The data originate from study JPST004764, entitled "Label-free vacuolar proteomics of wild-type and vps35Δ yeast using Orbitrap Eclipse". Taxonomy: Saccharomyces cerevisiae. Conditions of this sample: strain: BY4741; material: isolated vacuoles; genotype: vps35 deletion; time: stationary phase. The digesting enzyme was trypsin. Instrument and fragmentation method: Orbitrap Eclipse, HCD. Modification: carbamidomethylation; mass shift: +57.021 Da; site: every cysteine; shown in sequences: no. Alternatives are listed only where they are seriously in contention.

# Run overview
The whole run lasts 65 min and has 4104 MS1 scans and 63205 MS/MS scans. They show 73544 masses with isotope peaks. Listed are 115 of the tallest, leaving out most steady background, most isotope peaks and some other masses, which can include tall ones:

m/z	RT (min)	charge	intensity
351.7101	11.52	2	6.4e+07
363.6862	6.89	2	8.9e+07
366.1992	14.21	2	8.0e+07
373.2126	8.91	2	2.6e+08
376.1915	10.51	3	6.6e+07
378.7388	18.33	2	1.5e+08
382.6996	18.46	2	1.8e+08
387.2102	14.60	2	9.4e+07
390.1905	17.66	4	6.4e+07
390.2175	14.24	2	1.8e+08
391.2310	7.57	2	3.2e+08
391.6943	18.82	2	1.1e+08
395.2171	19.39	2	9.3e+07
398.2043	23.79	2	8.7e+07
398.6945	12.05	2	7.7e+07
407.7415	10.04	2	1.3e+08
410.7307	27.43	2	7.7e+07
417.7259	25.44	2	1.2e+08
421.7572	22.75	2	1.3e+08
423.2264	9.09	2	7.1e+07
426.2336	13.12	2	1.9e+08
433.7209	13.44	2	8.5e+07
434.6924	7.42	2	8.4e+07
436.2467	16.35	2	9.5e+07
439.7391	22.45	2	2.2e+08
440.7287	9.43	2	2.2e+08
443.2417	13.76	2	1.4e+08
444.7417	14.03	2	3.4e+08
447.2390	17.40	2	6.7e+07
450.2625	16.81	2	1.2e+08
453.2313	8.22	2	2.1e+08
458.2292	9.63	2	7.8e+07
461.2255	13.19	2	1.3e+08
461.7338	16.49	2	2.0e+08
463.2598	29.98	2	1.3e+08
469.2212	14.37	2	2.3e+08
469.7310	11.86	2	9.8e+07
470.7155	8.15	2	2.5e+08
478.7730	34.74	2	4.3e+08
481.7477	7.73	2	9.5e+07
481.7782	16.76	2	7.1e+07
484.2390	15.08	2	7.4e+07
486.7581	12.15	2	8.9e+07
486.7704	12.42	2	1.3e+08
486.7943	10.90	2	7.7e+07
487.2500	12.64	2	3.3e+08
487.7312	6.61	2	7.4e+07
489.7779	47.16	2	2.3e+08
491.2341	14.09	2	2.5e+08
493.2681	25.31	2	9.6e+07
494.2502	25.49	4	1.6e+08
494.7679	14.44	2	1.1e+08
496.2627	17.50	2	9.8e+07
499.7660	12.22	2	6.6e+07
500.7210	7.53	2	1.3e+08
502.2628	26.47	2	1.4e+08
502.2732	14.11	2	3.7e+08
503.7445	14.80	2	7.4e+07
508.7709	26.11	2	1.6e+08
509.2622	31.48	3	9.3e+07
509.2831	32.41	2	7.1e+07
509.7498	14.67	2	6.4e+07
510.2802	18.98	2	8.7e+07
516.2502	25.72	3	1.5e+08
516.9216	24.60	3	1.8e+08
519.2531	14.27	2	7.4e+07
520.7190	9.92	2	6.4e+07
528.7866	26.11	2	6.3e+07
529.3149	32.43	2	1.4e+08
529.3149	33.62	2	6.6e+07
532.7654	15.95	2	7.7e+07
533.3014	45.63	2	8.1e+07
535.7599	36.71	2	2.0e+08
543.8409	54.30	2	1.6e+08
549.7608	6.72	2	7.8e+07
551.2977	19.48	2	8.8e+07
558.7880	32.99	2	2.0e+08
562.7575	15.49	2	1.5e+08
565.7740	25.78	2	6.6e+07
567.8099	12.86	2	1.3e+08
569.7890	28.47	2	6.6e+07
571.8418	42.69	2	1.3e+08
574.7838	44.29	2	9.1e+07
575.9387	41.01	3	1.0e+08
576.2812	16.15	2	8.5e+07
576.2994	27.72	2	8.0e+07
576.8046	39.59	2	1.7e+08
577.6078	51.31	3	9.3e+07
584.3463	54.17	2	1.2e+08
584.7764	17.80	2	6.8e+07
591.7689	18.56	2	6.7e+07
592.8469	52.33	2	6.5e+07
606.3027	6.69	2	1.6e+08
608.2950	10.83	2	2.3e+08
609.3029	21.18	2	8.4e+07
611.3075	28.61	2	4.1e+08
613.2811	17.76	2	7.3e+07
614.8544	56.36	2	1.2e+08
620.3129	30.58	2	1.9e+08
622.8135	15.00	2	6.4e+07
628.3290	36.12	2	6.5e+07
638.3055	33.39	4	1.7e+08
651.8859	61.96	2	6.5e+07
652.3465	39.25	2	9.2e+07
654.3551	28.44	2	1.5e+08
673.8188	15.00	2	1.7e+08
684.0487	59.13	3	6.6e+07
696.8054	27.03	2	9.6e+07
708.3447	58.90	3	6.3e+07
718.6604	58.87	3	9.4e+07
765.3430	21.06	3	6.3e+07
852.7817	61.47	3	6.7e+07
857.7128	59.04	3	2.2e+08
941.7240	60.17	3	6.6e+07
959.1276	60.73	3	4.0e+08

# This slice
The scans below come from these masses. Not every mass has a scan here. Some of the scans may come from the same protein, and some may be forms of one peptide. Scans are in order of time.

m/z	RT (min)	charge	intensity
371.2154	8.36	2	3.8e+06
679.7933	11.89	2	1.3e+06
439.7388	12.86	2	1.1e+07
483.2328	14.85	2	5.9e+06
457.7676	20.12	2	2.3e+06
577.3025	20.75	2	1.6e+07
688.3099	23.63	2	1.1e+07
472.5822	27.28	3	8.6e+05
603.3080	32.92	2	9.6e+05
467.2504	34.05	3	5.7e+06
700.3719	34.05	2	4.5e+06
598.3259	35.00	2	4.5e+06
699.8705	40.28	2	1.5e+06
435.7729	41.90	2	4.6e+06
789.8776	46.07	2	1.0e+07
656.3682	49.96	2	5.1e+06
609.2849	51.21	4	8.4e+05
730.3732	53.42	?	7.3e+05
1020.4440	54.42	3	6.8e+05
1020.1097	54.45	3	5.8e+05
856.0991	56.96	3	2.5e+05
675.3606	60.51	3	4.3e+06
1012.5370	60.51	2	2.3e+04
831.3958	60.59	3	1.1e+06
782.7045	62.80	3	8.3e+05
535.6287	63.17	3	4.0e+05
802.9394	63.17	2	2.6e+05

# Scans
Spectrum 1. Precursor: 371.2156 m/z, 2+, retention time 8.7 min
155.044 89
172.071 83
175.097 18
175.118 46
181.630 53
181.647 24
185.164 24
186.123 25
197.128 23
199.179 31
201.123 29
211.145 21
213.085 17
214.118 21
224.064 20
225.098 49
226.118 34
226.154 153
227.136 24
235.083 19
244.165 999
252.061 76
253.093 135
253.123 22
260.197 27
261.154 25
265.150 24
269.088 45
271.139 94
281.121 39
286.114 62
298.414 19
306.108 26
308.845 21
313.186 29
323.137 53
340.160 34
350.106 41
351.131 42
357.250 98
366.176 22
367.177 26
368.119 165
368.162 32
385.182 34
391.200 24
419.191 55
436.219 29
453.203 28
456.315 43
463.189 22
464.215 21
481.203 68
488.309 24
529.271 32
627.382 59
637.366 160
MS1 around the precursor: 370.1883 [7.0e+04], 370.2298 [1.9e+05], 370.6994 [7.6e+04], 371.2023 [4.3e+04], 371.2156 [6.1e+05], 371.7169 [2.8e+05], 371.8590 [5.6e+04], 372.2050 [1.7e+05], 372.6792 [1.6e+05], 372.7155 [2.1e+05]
Matched peaks:
y2	244.165
y2-H2O	226.154
y3	357.250
int(GNV)	271.139
b2-NH3	155.044
b2	172.071
b3	286.114
y6	627.382
b3-NH3	269.088
y4	456.315
b4	385.182
int(NV-CO)	186.123
y2-NH3	227.136
int(IP)	211.145
int(NV)	214.118
Proposed sequence: NGNVIPK, near certain, 99%
Protein: Alpha-mannosidase (AMS1, P22855)

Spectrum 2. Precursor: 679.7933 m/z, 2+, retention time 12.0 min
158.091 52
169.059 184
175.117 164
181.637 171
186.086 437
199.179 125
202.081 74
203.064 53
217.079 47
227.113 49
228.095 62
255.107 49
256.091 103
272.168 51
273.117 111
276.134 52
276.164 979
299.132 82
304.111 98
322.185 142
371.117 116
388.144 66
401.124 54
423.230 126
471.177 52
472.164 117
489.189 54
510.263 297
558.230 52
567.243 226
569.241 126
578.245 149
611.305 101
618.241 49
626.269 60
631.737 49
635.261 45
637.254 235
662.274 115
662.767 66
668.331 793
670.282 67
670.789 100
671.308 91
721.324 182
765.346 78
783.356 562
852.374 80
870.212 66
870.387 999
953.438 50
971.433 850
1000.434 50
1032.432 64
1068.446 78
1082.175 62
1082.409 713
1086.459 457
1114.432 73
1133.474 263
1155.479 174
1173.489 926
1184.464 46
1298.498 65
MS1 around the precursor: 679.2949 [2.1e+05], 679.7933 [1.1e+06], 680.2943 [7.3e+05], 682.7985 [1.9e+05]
Matched peaks:
y8	870.387
y11	1173.489
y9	971.433
y6	668.331
y7	783.356
y10	1086.459
b2	186.086
y4	510.263
b2-NH3	169.059
y11-H2O	1155.479
y1	175.117
y11-H2O²⁺	578.245
y2	322.185
y3	423.230
b5-NH3	472.164
b4-NH3	371.117
b3	273.117
b3-NH3	256.091
y5	611.305
p-H2O²⁺	670.789
int(SDT)	304.111
y8-H2O	852.374
y7-H2O	765.346
y10-H2O	1068.446
int(NS)	202.081
b4	388.144
b5	489.189
int(SD)	203.064
a2	158.091
b5-H2O	471.177
b3-H2O	255.107
int(DT)	217.079
b12	1184.464
y12-H2O²⁺	635.261
Proposed sequence: ANSDTSDGTSTFR, near certain, 99%
Protein: Vacuolar protein sorting-associated protein 30 (VPS30, Q02948)
Another precursor seems to contribute: SRDYDAMGADTR [z=2] - y2 276.164, b5 637.254, y7 721.324, b10 1082.409, y10 1114.432

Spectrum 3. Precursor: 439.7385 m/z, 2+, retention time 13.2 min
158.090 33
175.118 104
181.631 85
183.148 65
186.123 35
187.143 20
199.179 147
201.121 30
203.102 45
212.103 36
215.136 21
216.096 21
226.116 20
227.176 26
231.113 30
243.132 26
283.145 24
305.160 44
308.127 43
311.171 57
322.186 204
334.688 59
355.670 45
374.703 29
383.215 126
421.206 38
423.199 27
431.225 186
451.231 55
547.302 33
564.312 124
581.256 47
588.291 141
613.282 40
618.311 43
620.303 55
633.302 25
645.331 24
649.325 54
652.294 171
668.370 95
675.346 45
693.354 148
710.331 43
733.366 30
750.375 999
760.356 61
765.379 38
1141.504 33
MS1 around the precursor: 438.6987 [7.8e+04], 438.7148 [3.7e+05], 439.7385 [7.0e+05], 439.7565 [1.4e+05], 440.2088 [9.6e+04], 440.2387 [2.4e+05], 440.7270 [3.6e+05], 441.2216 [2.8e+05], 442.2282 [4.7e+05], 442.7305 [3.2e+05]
Matched peaks:
y6	750.375
y2	322.186
p-NH3²⁺	431.225
y5	693.354
y4	564.312
y1	175.118
y3	451.231
y5-H2O	675.346
y2-NH3	305.160
b2	186.123
y1-NH3	158.090
int(EL)	243.132
int(EL-CO)	215.136
Proposed sequence: KGELEFR, near certain, 99%
Protein: Alpha-mannosidase (AMS1, P22855)

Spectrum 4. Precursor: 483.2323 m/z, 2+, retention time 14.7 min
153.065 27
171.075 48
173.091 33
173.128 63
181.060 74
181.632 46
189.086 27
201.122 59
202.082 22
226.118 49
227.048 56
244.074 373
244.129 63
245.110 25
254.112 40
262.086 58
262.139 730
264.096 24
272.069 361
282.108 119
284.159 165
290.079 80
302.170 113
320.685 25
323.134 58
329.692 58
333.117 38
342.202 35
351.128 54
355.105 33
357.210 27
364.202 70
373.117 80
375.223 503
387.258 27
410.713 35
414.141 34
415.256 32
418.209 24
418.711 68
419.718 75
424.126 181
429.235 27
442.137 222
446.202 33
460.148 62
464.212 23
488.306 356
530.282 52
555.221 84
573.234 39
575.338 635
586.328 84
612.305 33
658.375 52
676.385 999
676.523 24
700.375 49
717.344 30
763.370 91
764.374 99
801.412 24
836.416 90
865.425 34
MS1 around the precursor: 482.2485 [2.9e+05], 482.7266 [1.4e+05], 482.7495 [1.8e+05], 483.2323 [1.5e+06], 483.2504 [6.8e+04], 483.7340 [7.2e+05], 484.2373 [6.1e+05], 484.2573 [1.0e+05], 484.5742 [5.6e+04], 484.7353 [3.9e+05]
Matched peaks:
y6	676.385
y2	262.139
y5	575.338
y3	375.223
b2-H2O	272.069
y4	488.306
int(TSL-H2O)	284.159
int(TSL)	302.170
y7	836.416
b2	290.079
b3-H2O	373.117
y7²⁺	418.711
int(SL-CO)	173.128
y2-H2O	244.129
b4-H2O	460.148
int(SL)	201.122
a2	262.086
y6-H2O²⁺	329.692
y6-H2O	658.375
int(TS-H2O)	171.075
b5-H2O	573.234
int(LID)	342.202
int(TSLI)	415.256
int(SLID)	429.235
int(TS)	189.086
y3-H2O	357.210
y2-NH3	245.110
Proposed sequence: ECTSLIDK, near certain, 99%
Protein: Alpha-mannosidase (AMS1, P22855)

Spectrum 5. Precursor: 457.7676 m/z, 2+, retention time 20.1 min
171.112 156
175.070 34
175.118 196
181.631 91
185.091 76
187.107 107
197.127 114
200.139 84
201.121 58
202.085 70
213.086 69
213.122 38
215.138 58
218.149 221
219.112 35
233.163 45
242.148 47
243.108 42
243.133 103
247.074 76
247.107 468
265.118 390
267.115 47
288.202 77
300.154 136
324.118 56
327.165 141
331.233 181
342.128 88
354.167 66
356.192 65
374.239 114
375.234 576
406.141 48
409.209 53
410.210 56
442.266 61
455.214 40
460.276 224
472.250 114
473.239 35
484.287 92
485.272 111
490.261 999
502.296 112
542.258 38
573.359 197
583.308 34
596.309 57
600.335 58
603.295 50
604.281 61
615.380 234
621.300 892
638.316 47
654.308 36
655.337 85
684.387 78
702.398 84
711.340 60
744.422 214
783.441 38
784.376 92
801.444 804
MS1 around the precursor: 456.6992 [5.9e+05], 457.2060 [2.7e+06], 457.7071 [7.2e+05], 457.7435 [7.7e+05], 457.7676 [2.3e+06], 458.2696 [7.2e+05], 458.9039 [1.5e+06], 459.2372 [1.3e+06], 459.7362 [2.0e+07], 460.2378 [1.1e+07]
Matched peaks:
y7	801.444
y5	615.380
y6	744.422
b2	171.112
b3	300.154
y3	374.239
y4	502.296
y4-NH3	485.272
y4-H2O	484.287
b6	655.337
int(IQN)	356.192
b6-NH3	638.316
Proposed sequence: LGEIQNIK, near certain, 99%
Protein: Vacuolar protein sorting-associated protein 30 (VPS30, Q02948)

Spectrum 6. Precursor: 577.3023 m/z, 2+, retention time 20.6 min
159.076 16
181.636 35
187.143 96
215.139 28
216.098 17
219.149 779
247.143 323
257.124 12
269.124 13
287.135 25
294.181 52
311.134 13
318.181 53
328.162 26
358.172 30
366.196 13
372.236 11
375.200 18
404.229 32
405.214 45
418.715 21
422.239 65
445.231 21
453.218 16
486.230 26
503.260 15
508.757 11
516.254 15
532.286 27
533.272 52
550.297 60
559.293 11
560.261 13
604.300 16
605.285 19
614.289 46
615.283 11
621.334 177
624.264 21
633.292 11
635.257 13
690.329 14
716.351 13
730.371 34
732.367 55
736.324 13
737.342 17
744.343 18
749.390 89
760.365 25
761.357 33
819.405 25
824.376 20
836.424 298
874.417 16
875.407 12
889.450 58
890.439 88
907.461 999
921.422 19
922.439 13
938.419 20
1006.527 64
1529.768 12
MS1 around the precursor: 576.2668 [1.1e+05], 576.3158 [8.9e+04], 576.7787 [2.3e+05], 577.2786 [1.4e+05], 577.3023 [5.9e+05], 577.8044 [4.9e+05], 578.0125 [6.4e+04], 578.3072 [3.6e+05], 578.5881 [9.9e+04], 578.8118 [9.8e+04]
Matched peaks:
y8	907.461
a2	219.149
b2	247.143
y7	836.424
y5	621.334
y6	749.390
y8-NH3	890.439
y3	422.239
y9	1006.527
y4	550.297
y8-H2O	889.450
b7	732.367
b3	318.181
y2	294.181
b5	533.272
b4	405.214
y3-H2O	404.229
int(ASQA)	358.172
y4-H2O	532.286
int(QAQ)	328.162
int(ASQ)	287.135
y7-NH3	819.405
y7²⁺	418.715
y8-H2O²⁺	445.231
y6²⁺	375.200
int(SQ)	216.098
int(AS)	159.076
int(ASQ-H2O)	269.124
int(QQ)	257.124
Proposed sequence: FVASQAQQFK, near certain, 99%
Protein: Alpha-mannosidase (AMS1, P22855)

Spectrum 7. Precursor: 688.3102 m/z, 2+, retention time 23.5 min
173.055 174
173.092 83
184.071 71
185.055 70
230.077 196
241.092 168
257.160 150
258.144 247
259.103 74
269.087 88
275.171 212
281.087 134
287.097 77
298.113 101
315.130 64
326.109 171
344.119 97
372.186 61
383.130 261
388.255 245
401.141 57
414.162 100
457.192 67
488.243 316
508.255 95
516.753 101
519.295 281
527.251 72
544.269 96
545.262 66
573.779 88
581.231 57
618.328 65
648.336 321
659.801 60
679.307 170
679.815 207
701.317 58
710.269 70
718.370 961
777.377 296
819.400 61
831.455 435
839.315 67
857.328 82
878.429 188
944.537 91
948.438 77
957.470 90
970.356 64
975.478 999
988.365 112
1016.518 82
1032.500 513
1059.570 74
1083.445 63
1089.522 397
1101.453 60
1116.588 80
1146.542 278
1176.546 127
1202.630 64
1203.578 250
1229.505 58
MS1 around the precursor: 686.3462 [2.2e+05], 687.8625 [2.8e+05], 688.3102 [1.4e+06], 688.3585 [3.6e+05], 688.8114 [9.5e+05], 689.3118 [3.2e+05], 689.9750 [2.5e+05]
Matched peaks:
y8	975.478
y9	1032.500
y10	1089.522
y5	648.336
y8²⁺	488.243
y6	777.377
y4	519.295
y11	1146.542
b6-H2O	383.130
y2-NH3	258.144
y3	388.255
y2	275.171
b3	230.077
y7	878.429
b2	173.055
b5-H2O	326.109
p-H2O²⁺	679.307
y2-H2O	257.160
b11	988.365
y9²⁺	516.753
b5	344.119
y8-H2O	957.470
y11²⁺	573.779
b4-H2O	269.087
b10	857.328
b4	287.097
a4	259.103
b9-H2O	710.269
b10-H2O	839.315
int(PTEE)	457.192
y10²⁺	545.262
b11-H2O	970.356
b12-H2O	1083.445
y13²⁺	659.801
b12	1101.453
int(PTEEML)	701.317
b13	1229.505
b8-H2O	581.231
b6	401.141
Proposed sequence: GDGGGGPTEEMLQK, near certain, 99%
Protein: Alpha-mannosidase (AMS1, P22855)

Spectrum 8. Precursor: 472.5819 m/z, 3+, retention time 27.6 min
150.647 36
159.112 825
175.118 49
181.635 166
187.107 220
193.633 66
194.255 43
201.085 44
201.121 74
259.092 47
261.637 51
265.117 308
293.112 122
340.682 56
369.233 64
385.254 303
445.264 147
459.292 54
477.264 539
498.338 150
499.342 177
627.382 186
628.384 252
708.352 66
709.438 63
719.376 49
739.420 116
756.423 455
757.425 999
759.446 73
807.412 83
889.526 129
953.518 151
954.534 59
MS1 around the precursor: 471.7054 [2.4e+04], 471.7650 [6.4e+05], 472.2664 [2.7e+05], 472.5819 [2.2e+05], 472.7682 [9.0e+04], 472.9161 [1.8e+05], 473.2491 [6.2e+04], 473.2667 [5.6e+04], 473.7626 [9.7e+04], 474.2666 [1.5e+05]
Matched peaks:
y8²⁺	477.264
a2	265.117
y8	953.518
y8-CH4SO²⁺	445.264
y8-CH4SO	889.526
b2	293.112
y6	709.438
y4	459.292
Proposed sequence: YEAVPM(+15.99)LHNVVK, very likely, 90%
Protein: Alpha-mannosidase (AMS1, P22855)

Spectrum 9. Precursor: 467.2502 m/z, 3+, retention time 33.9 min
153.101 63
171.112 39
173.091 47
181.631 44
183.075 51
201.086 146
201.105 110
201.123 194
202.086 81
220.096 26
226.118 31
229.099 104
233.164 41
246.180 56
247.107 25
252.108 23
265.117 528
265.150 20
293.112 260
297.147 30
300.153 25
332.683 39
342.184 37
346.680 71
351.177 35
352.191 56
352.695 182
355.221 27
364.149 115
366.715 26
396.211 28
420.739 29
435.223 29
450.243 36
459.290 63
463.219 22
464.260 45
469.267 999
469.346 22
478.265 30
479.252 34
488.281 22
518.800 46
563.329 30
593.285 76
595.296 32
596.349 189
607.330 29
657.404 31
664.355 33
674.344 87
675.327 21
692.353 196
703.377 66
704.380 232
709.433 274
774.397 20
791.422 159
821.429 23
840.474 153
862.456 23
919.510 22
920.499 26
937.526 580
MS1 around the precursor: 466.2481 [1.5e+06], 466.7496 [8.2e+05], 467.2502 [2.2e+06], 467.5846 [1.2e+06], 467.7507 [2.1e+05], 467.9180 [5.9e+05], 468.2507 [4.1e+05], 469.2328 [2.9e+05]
Against scan 8, the neutral mass is about 16.00 Da lighter. The peaks in common include that scan's b2, y4 and y6. Shifted by that mass, divided by the ion's charge: that scan's y8 to 937.526, y8²⁺ to 469.267.
Matched peaks:
y8²⁺	469.267
y8	937.526
a2	265.117
y6	709.433
b2	293.112
int(PMLHNV)	692.353
y5	596.349
y7	840.474
int(EA)	201.086
b3	364.149
int(PM-CO)	201.105
int(PM)	229.099
int(PMLHN)	593.285
y4	459.290
y2	246.180
int(EA-H2O)	183.075
int(EA-CO)	173.091
y9²⁺	518.800
int(LHNV)	464.260
int(AV)	171.112
int(PML)	342.184
int(HNVV)	450.243
int(HNV)	351.177
a4	435.223
y7²⁺	420.739
y6²⁺	355.221
y8-NH3	920.499
int(EAV)	300.153
int(HN)	252.108
b4	463.219
Proposed sequence: YEAVPMLHNVVK, near certain, 99%
Protein: Alpha-mannosidase (AMS1, P22855)

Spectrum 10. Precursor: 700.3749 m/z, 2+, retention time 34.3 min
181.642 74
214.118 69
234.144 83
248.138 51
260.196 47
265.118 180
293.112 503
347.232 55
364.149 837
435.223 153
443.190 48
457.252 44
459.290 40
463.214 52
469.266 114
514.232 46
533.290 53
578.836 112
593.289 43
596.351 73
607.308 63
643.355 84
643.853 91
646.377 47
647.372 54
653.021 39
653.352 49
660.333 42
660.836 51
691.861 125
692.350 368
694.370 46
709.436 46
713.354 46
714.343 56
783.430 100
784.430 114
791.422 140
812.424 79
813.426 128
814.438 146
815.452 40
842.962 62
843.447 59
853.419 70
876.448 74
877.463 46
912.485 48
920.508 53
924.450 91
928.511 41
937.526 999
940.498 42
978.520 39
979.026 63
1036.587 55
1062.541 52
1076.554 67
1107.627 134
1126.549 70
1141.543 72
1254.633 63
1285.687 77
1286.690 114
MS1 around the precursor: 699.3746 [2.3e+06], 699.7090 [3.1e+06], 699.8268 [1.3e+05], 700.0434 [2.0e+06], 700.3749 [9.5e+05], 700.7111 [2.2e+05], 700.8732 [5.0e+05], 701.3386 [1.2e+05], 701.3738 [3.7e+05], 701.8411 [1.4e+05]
The same neutral mass as scan 9, at another charge and at about the same time. Recurring here: scan 9's b2, b3, b4, y4, y5, y6, y8 and y8²⁺.
Matched peaks:
y8	937.526
b3	364.149
b2	293.112
int(PMLHNV)	692.350
a2	265.118
a4	435.223
y10	1107.627
p-NH3²⁺	691.861
y8²⁺	469.266
y5	596.351
int(NV)	214.118
y9	1036.587
y8-NH3	920.508
b4	463.214
y6	709.436
y4	459.290
Proposed sequence: YEAVPMLHNVVK, near certain, 98%
Protein: Alpha-mannosidase (AMS1, P22855)

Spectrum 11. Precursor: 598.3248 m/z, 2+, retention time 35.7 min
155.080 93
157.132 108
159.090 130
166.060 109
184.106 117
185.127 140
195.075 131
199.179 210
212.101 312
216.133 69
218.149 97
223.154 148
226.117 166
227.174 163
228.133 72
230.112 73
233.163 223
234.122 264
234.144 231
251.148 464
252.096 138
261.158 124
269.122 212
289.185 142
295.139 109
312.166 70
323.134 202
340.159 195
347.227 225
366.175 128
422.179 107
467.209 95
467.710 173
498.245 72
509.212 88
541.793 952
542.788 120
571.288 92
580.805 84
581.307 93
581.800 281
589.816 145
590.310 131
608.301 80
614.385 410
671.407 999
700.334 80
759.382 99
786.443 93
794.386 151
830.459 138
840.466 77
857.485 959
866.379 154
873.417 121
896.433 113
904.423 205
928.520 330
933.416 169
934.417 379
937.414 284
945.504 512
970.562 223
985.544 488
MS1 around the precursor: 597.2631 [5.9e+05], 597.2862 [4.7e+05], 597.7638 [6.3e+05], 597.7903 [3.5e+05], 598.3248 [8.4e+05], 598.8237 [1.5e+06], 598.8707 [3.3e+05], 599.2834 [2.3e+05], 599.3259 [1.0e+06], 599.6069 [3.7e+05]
Matched peaks:
y8	945.504
b2	251.148
b6	794.386
a2	223.154
p-NH3²⁺	589.816
y3	289.185
imm. W	159.090
b3	366.175
y2	218.149
b5	608.301
Proposed sequence: LHDLEWIAAK, near certain, 99%
Protein: Alpha-mannosidase (AMS1, P22855)
Another precursor seems to contribute: NPGAWGPGIISK [z=2] - b2 212.101, y2 234.144, b3 269.122, b4 340.159, y3 347.227, y6 614.385, y7 671.407, y8 857.485, y9 928.520, y10 985.544

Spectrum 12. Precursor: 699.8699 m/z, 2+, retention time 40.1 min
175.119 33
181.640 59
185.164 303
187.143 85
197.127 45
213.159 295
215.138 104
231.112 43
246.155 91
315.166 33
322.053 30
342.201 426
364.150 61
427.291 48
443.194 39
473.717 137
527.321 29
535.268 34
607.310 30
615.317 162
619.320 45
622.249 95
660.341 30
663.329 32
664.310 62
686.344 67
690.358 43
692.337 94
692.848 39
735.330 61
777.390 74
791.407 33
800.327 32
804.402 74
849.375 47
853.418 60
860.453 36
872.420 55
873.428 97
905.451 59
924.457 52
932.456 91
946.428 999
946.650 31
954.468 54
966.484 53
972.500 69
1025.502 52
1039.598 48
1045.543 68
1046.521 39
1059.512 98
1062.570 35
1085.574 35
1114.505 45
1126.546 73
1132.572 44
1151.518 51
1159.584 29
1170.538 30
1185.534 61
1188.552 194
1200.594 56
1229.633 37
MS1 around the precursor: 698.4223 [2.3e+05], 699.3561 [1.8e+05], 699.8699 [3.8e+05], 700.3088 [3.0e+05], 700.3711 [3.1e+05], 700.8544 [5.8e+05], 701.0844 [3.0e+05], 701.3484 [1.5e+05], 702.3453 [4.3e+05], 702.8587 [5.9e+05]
Matched peaks:
y2	246.155
y6	686.344
y7	872.420
y8-NH3	954.468
b3	315.166
y1	175.119
b5	527.321
Proposed sequence: KADIVWPDLDAR, very likely, 90%
Protein: Alpha-mannosidase (AMS1, P22855)

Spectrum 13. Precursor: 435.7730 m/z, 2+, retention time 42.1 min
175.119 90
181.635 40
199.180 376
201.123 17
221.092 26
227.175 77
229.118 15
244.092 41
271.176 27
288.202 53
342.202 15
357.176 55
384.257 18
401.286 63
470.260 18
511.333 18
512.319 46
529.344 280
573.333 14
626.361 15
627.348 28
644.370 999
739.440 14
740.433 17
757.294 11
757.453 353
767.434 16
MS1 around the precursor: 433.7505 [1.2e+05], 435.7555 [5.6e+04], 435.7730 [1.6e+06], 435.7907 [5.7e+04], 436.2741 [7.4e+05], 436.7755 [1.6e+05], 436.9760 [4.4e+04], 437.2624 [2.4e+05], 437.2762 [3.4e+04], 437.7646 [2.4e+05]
Matched peaks:
y5	644.370
a2	199.180
y6	757.453
y4	529.344
y1	175.119
b2	227.175
y3	401.286
int(LDQ)	357.176
y2	288.202
y4-NH3	512.319
int(DQ)	244.092
y5-NH3	627.348
y2-NH3	271.176
y4-H2O	511.333
y3-NH3	384.257
b4	470.260
int(LD-CO)	201.123
y6-NH3	740.433
int(LD)	229.118
b3	342.202
y5-H2O	626.361
y6-H2O	739.440
Proposed sequence: LLDQLLR, very likely, 95% or LLDQILR, long shot, 5%
Mass alone cannot separate the I and L versions.
Protein: Vacuolar protein sorting-associated protein 30 (VPS30, Q02948) (or a close relative)

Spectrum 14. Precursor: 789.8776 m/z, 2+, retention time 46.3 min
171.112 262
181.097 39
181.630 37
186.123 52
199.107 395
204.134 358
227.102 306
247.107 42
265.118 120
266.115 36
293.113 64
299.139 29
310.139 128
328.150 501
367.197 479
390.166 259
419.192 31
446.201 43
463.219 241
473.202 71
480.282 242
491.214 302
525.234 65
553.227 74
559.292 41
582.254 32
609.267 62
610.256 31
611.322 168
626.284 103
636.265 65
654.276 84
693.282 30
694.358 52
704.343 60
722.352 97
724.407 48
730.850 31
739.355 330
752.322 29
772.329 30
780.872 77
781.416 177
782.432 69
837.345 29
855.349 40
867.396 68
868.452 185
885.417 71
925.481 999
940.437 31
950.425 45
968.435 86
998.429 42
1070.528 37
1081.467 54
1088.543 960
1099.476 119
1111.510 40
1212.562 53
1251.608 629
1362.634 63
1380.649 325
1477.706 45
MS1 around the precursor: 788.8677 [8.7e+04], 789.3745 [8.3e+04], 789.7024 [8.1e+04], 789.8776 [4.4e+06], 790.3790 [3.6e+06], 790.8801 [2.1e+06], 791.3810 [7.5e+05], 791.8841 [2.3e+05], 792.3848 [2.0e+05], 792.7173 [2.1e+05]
Matched peaks:
y9	925.481
y10	1088.543
y11	1251.608
b3	328.150
y3	367.197
b2	199.107
y2	204.134
y13²⁺	739.355
y12	1380.649
int(PE)	227.102
b4	491.214
a2	171.112
int(PEY)	390.166
y4	480.282
a4	463.219
y8	868.452
y5	611.322
b3-H2O	310.139
int(EY-CO)	265.118
b10	1099.476
a5	626.284
b9	968.435
b5	654.276
p-H2O²⁺	780.872
int(PEYY)	553.227
b4-H2O	473.202
b5-H2O	636.265
int(EY)	293.113
y12-H2O	1362.634
b10-H2O	1081.467
b11	1212.562
y2-H2O	186.123
y6	724.407
y13	1477.706
b9-H2O	950.425
b8	855.349
b2-H2O	181.097
y10-H2O	1070.528
a9	940.437
b6-H2O	693.282
b8-H2O	837.345
Proposed sequence: TPEYYGSGLMLYGK, near certain, 99%
Protein: Alpha-mannosidase (AMS1, P22855)

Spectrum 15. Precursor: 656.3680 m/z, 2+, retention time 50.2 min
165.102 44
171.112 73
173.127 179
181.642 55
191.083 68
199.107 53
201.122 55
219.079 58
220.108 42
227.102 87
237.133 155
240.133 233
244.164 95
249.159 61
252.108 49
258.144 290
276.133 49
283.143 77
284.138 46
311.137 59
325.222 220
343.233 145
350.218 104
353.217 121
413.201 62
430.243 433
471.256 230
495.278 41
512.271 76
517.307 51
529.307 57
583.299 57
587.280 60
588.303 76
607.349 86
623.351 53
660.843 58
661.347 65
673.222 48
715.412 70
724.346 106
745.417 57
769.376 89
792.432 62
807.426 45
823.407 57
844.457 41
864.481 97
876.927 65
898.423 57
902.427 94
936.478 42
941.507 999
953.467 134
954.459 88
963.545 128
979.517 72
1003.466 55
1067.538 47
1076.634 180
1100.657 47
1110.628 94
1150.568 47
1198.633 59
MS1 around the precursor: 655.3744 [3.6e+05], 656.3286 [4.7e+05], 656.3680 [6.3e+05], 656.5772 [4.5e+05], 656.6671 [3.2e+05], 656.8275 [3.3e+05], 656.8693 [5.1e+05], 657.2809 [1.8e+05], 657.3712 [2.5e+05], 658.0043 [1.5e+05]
Matched peaks:
y8	941.507
y3	430.243
b3	258.144
b3-H2O	240.133
y8²⁺	471.256
int(SI-CO)	173.127
b4-H2O	353.217
b9-H2O	864.481
int(PE)	227.102
int(PESVV)	512.271
b2	171.112
y6	715.412
int(PESV)	413.201
y11	1198.633
y4	529.307
int(SI)	201.122
int(PE-CO)	199.107
int(PW)	284.138
y7	844.457
Proposed sequence: LGSIPESVVPWK, near certain, 99%
Protein: Vacuolar protein sorting-associated protein 30 (VPS30, Q02948)
Another precursor seems to contribute: GHSEM(+15.99)DPAFSFDILTQR [z=3] - y4 517.307, b6 673.222, y6 745.417, y8 979.517

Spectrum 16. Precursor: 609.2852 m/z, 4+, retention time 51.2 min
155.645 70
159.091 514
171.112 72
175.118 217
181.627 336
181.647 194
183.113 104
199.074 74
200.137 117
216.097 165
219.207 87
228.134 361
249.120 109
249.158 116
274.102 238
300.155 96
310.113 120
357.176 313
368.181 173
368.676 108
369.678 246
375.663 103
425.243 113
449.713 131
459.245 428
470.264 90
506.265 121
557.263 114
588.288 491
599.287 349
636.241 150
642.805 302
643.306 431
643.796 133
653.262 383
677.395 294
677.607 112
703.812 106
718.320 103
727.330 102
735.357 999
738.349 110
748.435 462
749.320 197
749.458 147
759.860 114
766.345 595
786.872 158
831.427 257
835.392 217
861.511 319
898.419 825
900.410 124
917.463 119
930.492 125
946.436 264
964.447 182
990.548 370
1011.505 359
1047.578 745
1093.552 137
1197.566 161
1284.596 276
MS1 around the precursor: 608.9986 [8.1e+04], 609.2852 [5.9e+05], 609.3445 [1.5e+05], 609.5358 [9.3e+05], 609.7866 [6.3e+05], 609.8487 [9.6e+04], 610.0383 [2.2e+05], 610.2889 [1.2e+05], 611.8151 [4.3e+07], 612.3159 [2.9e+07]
Matched peaks:
y5	735.357
y6	898.419
b7	766.345
imm. W	159.091
y4	588.288
y10²⁺+i	643.306
y3	459.245
b6	653.262
y7	1011.505
y9²⁺	599.287
y10²⁺	642.805
y10	1284.596
b9-H2O	946.436
int(SGE)	274.102
y1	175.118
b7-NH3	749.320
b9	964.447
y5²⁺	368.181
b2	216.097
y9	1197.566
b6-NH3	636.241
y6²⁺	449.713
int(GHD)	310.113
a7	738.349
y11-NH3²⁺	727.330
int(GEL)	300.155
Proposed sequence: TNQGHDLPTWSGELYFEFHR, near certain, 99%
Protein: Alpha-mannosidase (AMS1, P22855)

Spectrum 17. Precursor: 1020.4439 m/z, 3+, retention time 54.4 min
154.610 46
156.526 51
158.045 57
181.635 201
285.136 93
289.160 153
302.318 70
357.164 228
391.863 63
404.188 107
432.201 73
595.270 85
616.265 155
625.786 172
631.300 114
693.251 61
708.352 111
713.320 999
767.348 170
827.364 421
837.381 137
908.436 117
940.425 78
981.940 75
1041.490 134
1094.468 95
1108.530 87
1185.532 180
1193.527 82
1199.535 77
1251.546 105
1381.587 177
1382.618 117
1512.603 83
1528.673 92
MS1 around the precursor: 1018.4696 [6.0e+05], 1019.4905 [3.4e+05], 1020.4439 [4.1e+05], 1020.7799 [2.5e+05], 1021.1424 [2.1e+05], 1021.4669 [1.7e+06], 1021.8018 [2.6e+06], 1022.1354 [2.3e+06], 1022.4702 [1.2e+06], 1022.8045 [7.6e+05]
Matched peaks:
y6	713.320
y7	827.364
y6²⁺	357.164
y11	1185.532
b12	1381.587
b11²⁺	625.786
y5	616.265
y2	289.160
b6	837.381
y9	1041.490
b7	908.436
b5	708.352
y3	404.188
b2	285.136
b13	1528.673
b4	595.270
b10	1193.527
b3	432.201
Proposed sequence: HFFYIEAGNNGMFGCGAGSTINPPDDNR picked at isotope +1, near certain, 99%
Protein: Alpha-mannosidase (AMS1, P22855)

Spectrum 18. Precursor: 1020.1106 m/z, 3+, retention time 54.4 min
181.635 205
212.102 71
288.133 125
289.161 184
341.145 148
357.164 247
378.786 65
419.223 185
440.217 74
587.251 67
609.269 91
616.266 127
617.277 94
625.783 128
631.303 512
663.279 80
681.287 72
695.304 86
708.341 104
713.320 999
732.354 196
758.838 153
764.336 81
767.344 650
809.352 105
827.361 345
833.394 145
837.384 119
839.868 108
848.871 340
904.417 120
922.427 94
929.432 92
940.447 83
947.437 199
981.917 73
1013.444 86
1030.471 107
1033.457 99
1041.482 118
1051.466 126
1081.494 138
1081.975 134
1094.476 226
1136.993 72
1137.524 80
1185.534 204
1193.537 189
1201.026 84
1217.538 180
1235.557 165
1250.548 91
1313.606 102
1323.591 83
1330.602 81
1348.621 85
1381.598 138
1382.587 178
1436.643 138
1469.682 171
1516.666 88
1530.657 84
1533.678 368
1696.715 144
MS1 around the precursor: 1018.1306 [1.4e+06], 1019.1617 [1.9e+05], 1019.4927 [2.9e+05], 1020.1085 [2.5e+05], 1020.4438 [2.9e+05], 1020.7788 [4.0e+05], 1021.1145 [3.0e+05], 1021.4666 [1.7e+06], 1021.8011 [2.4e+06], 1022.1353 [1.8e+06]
Matched peaks:
y6	713.320
y7	827.361
y6²⁺	357.164
y11	1185.534
b8-H2O	947.437
b10	1193.537
y2	289.161
b12	1381.598
b11²⁺	625.783
y5	616.266
b6	837.384
y7-H2O	809.352
b5	708.341
y13	1313.606
y8-H2O	922.427
b11	1250.548
y6-H2O	695.304
y15	1530.657
y8	940.447
Proposed sequence: HFFYIEAGNNGMFGCGAGSTINPPDDNR, near certain, 99%
Protein: Alpha-mannosidase (AMS1, P22855)

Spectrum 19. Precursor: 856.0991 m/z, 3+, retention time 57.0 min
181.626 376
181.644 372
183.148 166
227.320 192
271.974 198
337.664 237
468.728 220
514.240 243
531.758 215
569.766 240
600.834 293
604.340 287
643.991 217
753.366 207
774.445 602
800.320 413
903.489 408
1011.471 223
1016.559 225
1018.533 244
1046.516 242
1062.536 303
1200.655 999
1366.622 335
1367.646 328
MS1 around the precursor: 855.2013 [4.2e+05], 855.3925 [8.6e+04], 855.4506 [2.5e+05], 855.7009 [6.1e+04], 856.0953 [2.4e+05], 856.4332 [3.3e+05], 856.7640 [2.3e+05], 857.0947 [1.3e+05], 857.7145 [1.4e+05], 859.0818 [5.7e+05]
Matched peaks:
y11	1200.655
y7	774.445
b6	800.320
y8	903.489
b11	1366.622
y11²⁺	600.834
y5	604.340
b9²⁺	569.766
Proposed sequence: CQTCHLPLQLDPSLEGLSLTQR, very likely, 90%
Protein: Vacuolar protein sorting-associated protein 30 (VPS30, Q02948)

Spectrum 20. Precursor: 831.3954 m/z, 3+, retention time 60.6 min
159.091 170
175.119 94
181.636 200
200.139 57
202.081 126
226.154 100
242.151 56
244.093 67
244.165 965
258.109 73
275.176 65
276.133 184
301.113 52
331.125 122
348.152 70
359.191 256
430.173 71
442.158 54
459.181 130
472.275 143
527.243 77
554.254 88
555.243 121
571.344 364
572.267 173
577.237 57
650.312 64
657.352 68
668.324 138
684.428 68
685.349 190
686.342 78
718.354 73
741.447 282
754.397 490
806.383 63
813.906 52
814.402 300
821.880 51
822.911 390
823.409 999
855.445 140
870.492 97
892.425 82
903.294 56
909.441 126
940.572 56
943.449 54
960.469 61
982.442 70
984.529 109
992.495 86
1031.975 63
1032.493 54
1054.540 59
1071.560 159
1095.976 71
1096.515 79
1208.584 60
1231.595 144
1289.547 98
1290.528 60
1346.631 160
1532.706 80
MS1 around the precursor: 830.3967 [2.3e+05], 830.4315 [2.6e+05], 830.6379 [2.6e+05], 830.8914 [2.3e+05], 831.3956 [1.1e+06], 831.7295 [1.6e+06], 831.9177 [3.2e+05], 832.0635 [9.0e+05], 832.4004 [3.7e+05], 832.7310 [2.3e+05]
Matched peaks:
y2	244.165
y5	571.344
b7-H2O	814.402
y7	741.447
y3	359.191
b6	685.349
int(FQ)	276.133
b5	572.267
imm. W	159.091
y12	1346.631
y10	1071.560
y11	1231.595
y4	472.275
b6-NH3	668.324
b4	459.181
b2	202.081
b3	331.125
b5-NH3	555.243
y9	984.529
y2-H2O	226.154
y8	870.492
b5-H2O	554.254
y13	1532.706
int(EQ)	258.109
int(QWD)	430.173
y6	684.428
a6	657.352
int(NE)	244.093
b8	960.469
y10-NH3	1054.540
int(FQWD)	577.237
int(QL)	242.151
b8-NH3	943.449
b4-NH3	442.158
int(NEG)	301.113
y14-H2O²⁺	821.880
Proposed sequence: SNEQLLFQWDCSNEGIVIDPK, near certain, 99%
Protein: Alpha-mannosidase (AMS1, P22855)

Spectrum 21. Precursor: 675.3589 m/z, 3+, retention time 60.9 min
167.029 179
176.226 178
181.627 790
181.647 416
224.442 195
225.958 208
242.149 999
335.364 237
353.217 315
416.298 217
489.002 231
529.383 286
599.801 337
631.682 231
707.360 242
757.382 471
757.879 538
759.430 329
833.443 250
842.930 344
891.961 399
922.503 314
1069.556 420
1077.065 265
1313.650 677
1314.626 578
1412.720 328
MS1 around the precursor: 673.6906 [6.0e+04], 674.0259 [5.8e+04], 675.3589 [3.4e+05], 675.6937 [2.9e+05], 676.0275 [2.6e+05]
Matched peaks:
b2	242.149
y10	1313.650
y12²⁺+i	757.879
y12²⁺	757.382
y8	1069.556
y15²⁺	891.961
y9²⁺	599.801
y6	759.430
y11	1412.720
y7	922.503
y4	529.383
y14-H2O²⁺	833.443
y3	416.298
Proposed sequence: LQVGITVDEFYDDILKR, near certain, 99%
Protein: Alpha-mannosidase (AMS1, P22855)

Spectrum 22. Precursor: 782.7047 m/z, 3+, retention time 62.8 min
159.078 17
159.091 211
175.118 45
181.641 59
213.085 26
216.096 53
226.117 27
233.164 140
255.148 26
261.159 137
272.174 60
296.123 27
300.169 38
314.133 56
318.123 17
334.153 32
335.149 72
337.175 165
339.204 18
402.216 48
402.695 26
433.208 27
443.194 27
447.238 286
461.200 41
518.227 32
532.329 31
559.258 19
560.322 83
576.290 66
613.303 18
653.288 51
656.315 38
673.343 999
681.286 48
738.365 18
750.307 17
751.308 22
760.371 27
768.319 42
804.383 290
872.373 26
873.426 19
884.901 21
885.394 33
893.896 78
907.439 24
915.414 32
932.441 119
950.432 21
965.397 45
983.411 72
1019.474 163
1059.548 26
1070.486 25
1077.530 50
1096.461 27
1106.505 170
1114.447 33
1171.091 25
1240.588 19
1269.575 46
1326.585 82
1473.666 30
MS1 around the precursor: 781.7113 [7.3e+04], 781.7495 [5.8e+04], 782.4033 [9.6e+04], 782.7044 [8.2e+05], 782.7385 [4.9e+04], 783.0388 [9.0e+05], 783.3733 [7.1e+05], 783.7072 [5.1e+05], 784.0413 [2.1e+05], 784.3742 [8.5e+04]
Matched peaks:
y5	673.343
y6	804.383
b3	447.238
imm. W	159.091
y9	1106.505
y5²⁺	337.175
y8	1019.474
a2	233.164
b2	261.159
y7	932.441
b4	560.322
y11	1326.585
y15²⁺	893.896
y2	335.149
y4	576.290
int(WL-CO)	272.174
int(PDT)	314.133
int(SQ)	216.096
b9	1077.530
int(PDTFGY)	681.286
y10	1269.575
y1	175.118
int(PDTF)	461.200
y5-NH3	656.315
int(WL)	300.169
int(FW)	334.153
y7-NH3	915.414
a4	532.329
y12	1473.666
int(PQ)	226.117
int(PDT-H2O)	296.123
int(PD)	213.085
y6²⁺	402.695
y16²⁺	950.432
b10	1240.588
y4-NH3	559.258
int(PQL)	339.204
y2-NH3	318.123
Proposed sequence: IFWLPDTFGYSSQMPQLCR, near certain, 99%
Protein: Alpha-mannosidase (AMS1, P22855)

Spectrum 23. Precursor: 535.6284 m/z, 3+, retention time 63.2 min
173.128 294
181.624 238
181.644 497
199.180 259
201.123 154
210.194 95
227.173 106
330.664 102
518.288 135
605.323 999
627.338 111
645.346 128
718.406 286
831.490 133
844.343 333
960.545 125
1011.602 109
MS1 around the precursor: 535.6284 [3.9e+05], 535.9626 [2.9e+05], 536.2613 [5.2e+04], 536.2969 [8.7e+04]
Matched peaks:
y5	605.323
a2	173.128
y6	718.406
int(II-CO)	199.180
b2	201.123
y4	518.288
y7	831.490
b6	645.346
b6-H2O	627.338
int(II)	227.173
Proposed sequence: SLETTLEIISEITR, very likely, 90%
Protein: Vacuolar protein sorting-associated protein 30 (VPS30, Q02948)

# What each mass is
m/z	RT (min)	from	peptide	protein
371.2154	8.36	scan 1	NGNVIPK	AMS1
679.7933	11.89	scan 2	ANSDTSDGTSTFR	VPS30
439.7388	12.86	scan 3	KGELEFR	AMS1
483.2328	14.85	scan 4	ECTSLIDK	AMS1
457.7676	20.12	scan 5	LGEIQNIK	VPS30
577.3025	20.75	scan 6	FVASQAQQFK	AMS1
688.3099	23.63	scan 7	GDGGGGPTEEMLQK	AMS1
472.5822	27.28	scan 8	YEAVPM(+15.99)LHNVVK	AMS1
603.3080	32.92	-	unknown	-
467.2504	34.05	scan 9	YEAVPMLHNVVK	AMS1
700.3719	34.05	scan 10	YEAVPMLHNVVK	AMS1
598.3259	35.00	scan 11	LHDLEWIAAK	AMS1
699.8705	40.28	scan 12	KADIVWPDLDAR	AMS1
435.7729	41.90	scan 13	LLDQLLR	VPS30 (or a close relative)
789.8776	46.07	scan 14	TPEYYGSGLMLYGK	AMS1
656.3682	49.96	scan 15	LGSIPESVVPWK	VPS30
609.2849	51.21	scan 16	TNQGHDLPTWSGELYFEFHR	AMS1
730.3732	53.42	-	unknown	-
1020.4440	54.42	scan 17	HFFYIEAGNNGMFGCGAGSTINPPDDNR picked at isotope +1	AMS1
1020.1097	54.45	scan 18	HFFYIEAGNNGMFGCGAGSTINPPDDNR	AMS1
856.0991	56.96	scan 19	CQTCHLPLQLDPSLEGLSLTQR	VPS30
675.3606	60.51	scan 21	LQVGITVDEFYDDILKR	AMS1
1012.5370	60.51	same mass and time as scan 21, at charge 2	LQVGITVDEFYDDILKR	AMS1
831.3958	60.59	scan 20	SNEQLLFQWDCSNEGIVIDPK	AMS1
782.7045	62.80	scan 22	IFWLPDTFGYSSQMPQLCR	AMS1
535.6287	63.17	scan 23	SLETTLEIISEITR	VPS30
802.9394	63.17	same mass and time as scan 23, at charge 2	SLETTLEIISEITR	VPS30

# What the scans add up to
- Scans 1, 3, 4, 6, 7, 8, 9, 10, 11, 12, 14, 16, 17, 18, 20, 21 and 22: 14 peptides of Alpha-mannosidase (AMS1, P22855). These scans cover residues 87-93, 123-143, 169-196, 202-213, 333-342, 406-424, 487-514, 525-568, 588-597 and 640-659 of its 1083 residues.
- Scans 2, 5, 13, 15, 19 and 23: 6 peptides of Vacuolar protein sorting-associated protein 30 (VPS30, Q02948). These scans cover residues 3-24, 65-72, 120-132, 247-253, 343-354 and 439-452 of its 557 residues. 1 of the peptides could also come from a close relative.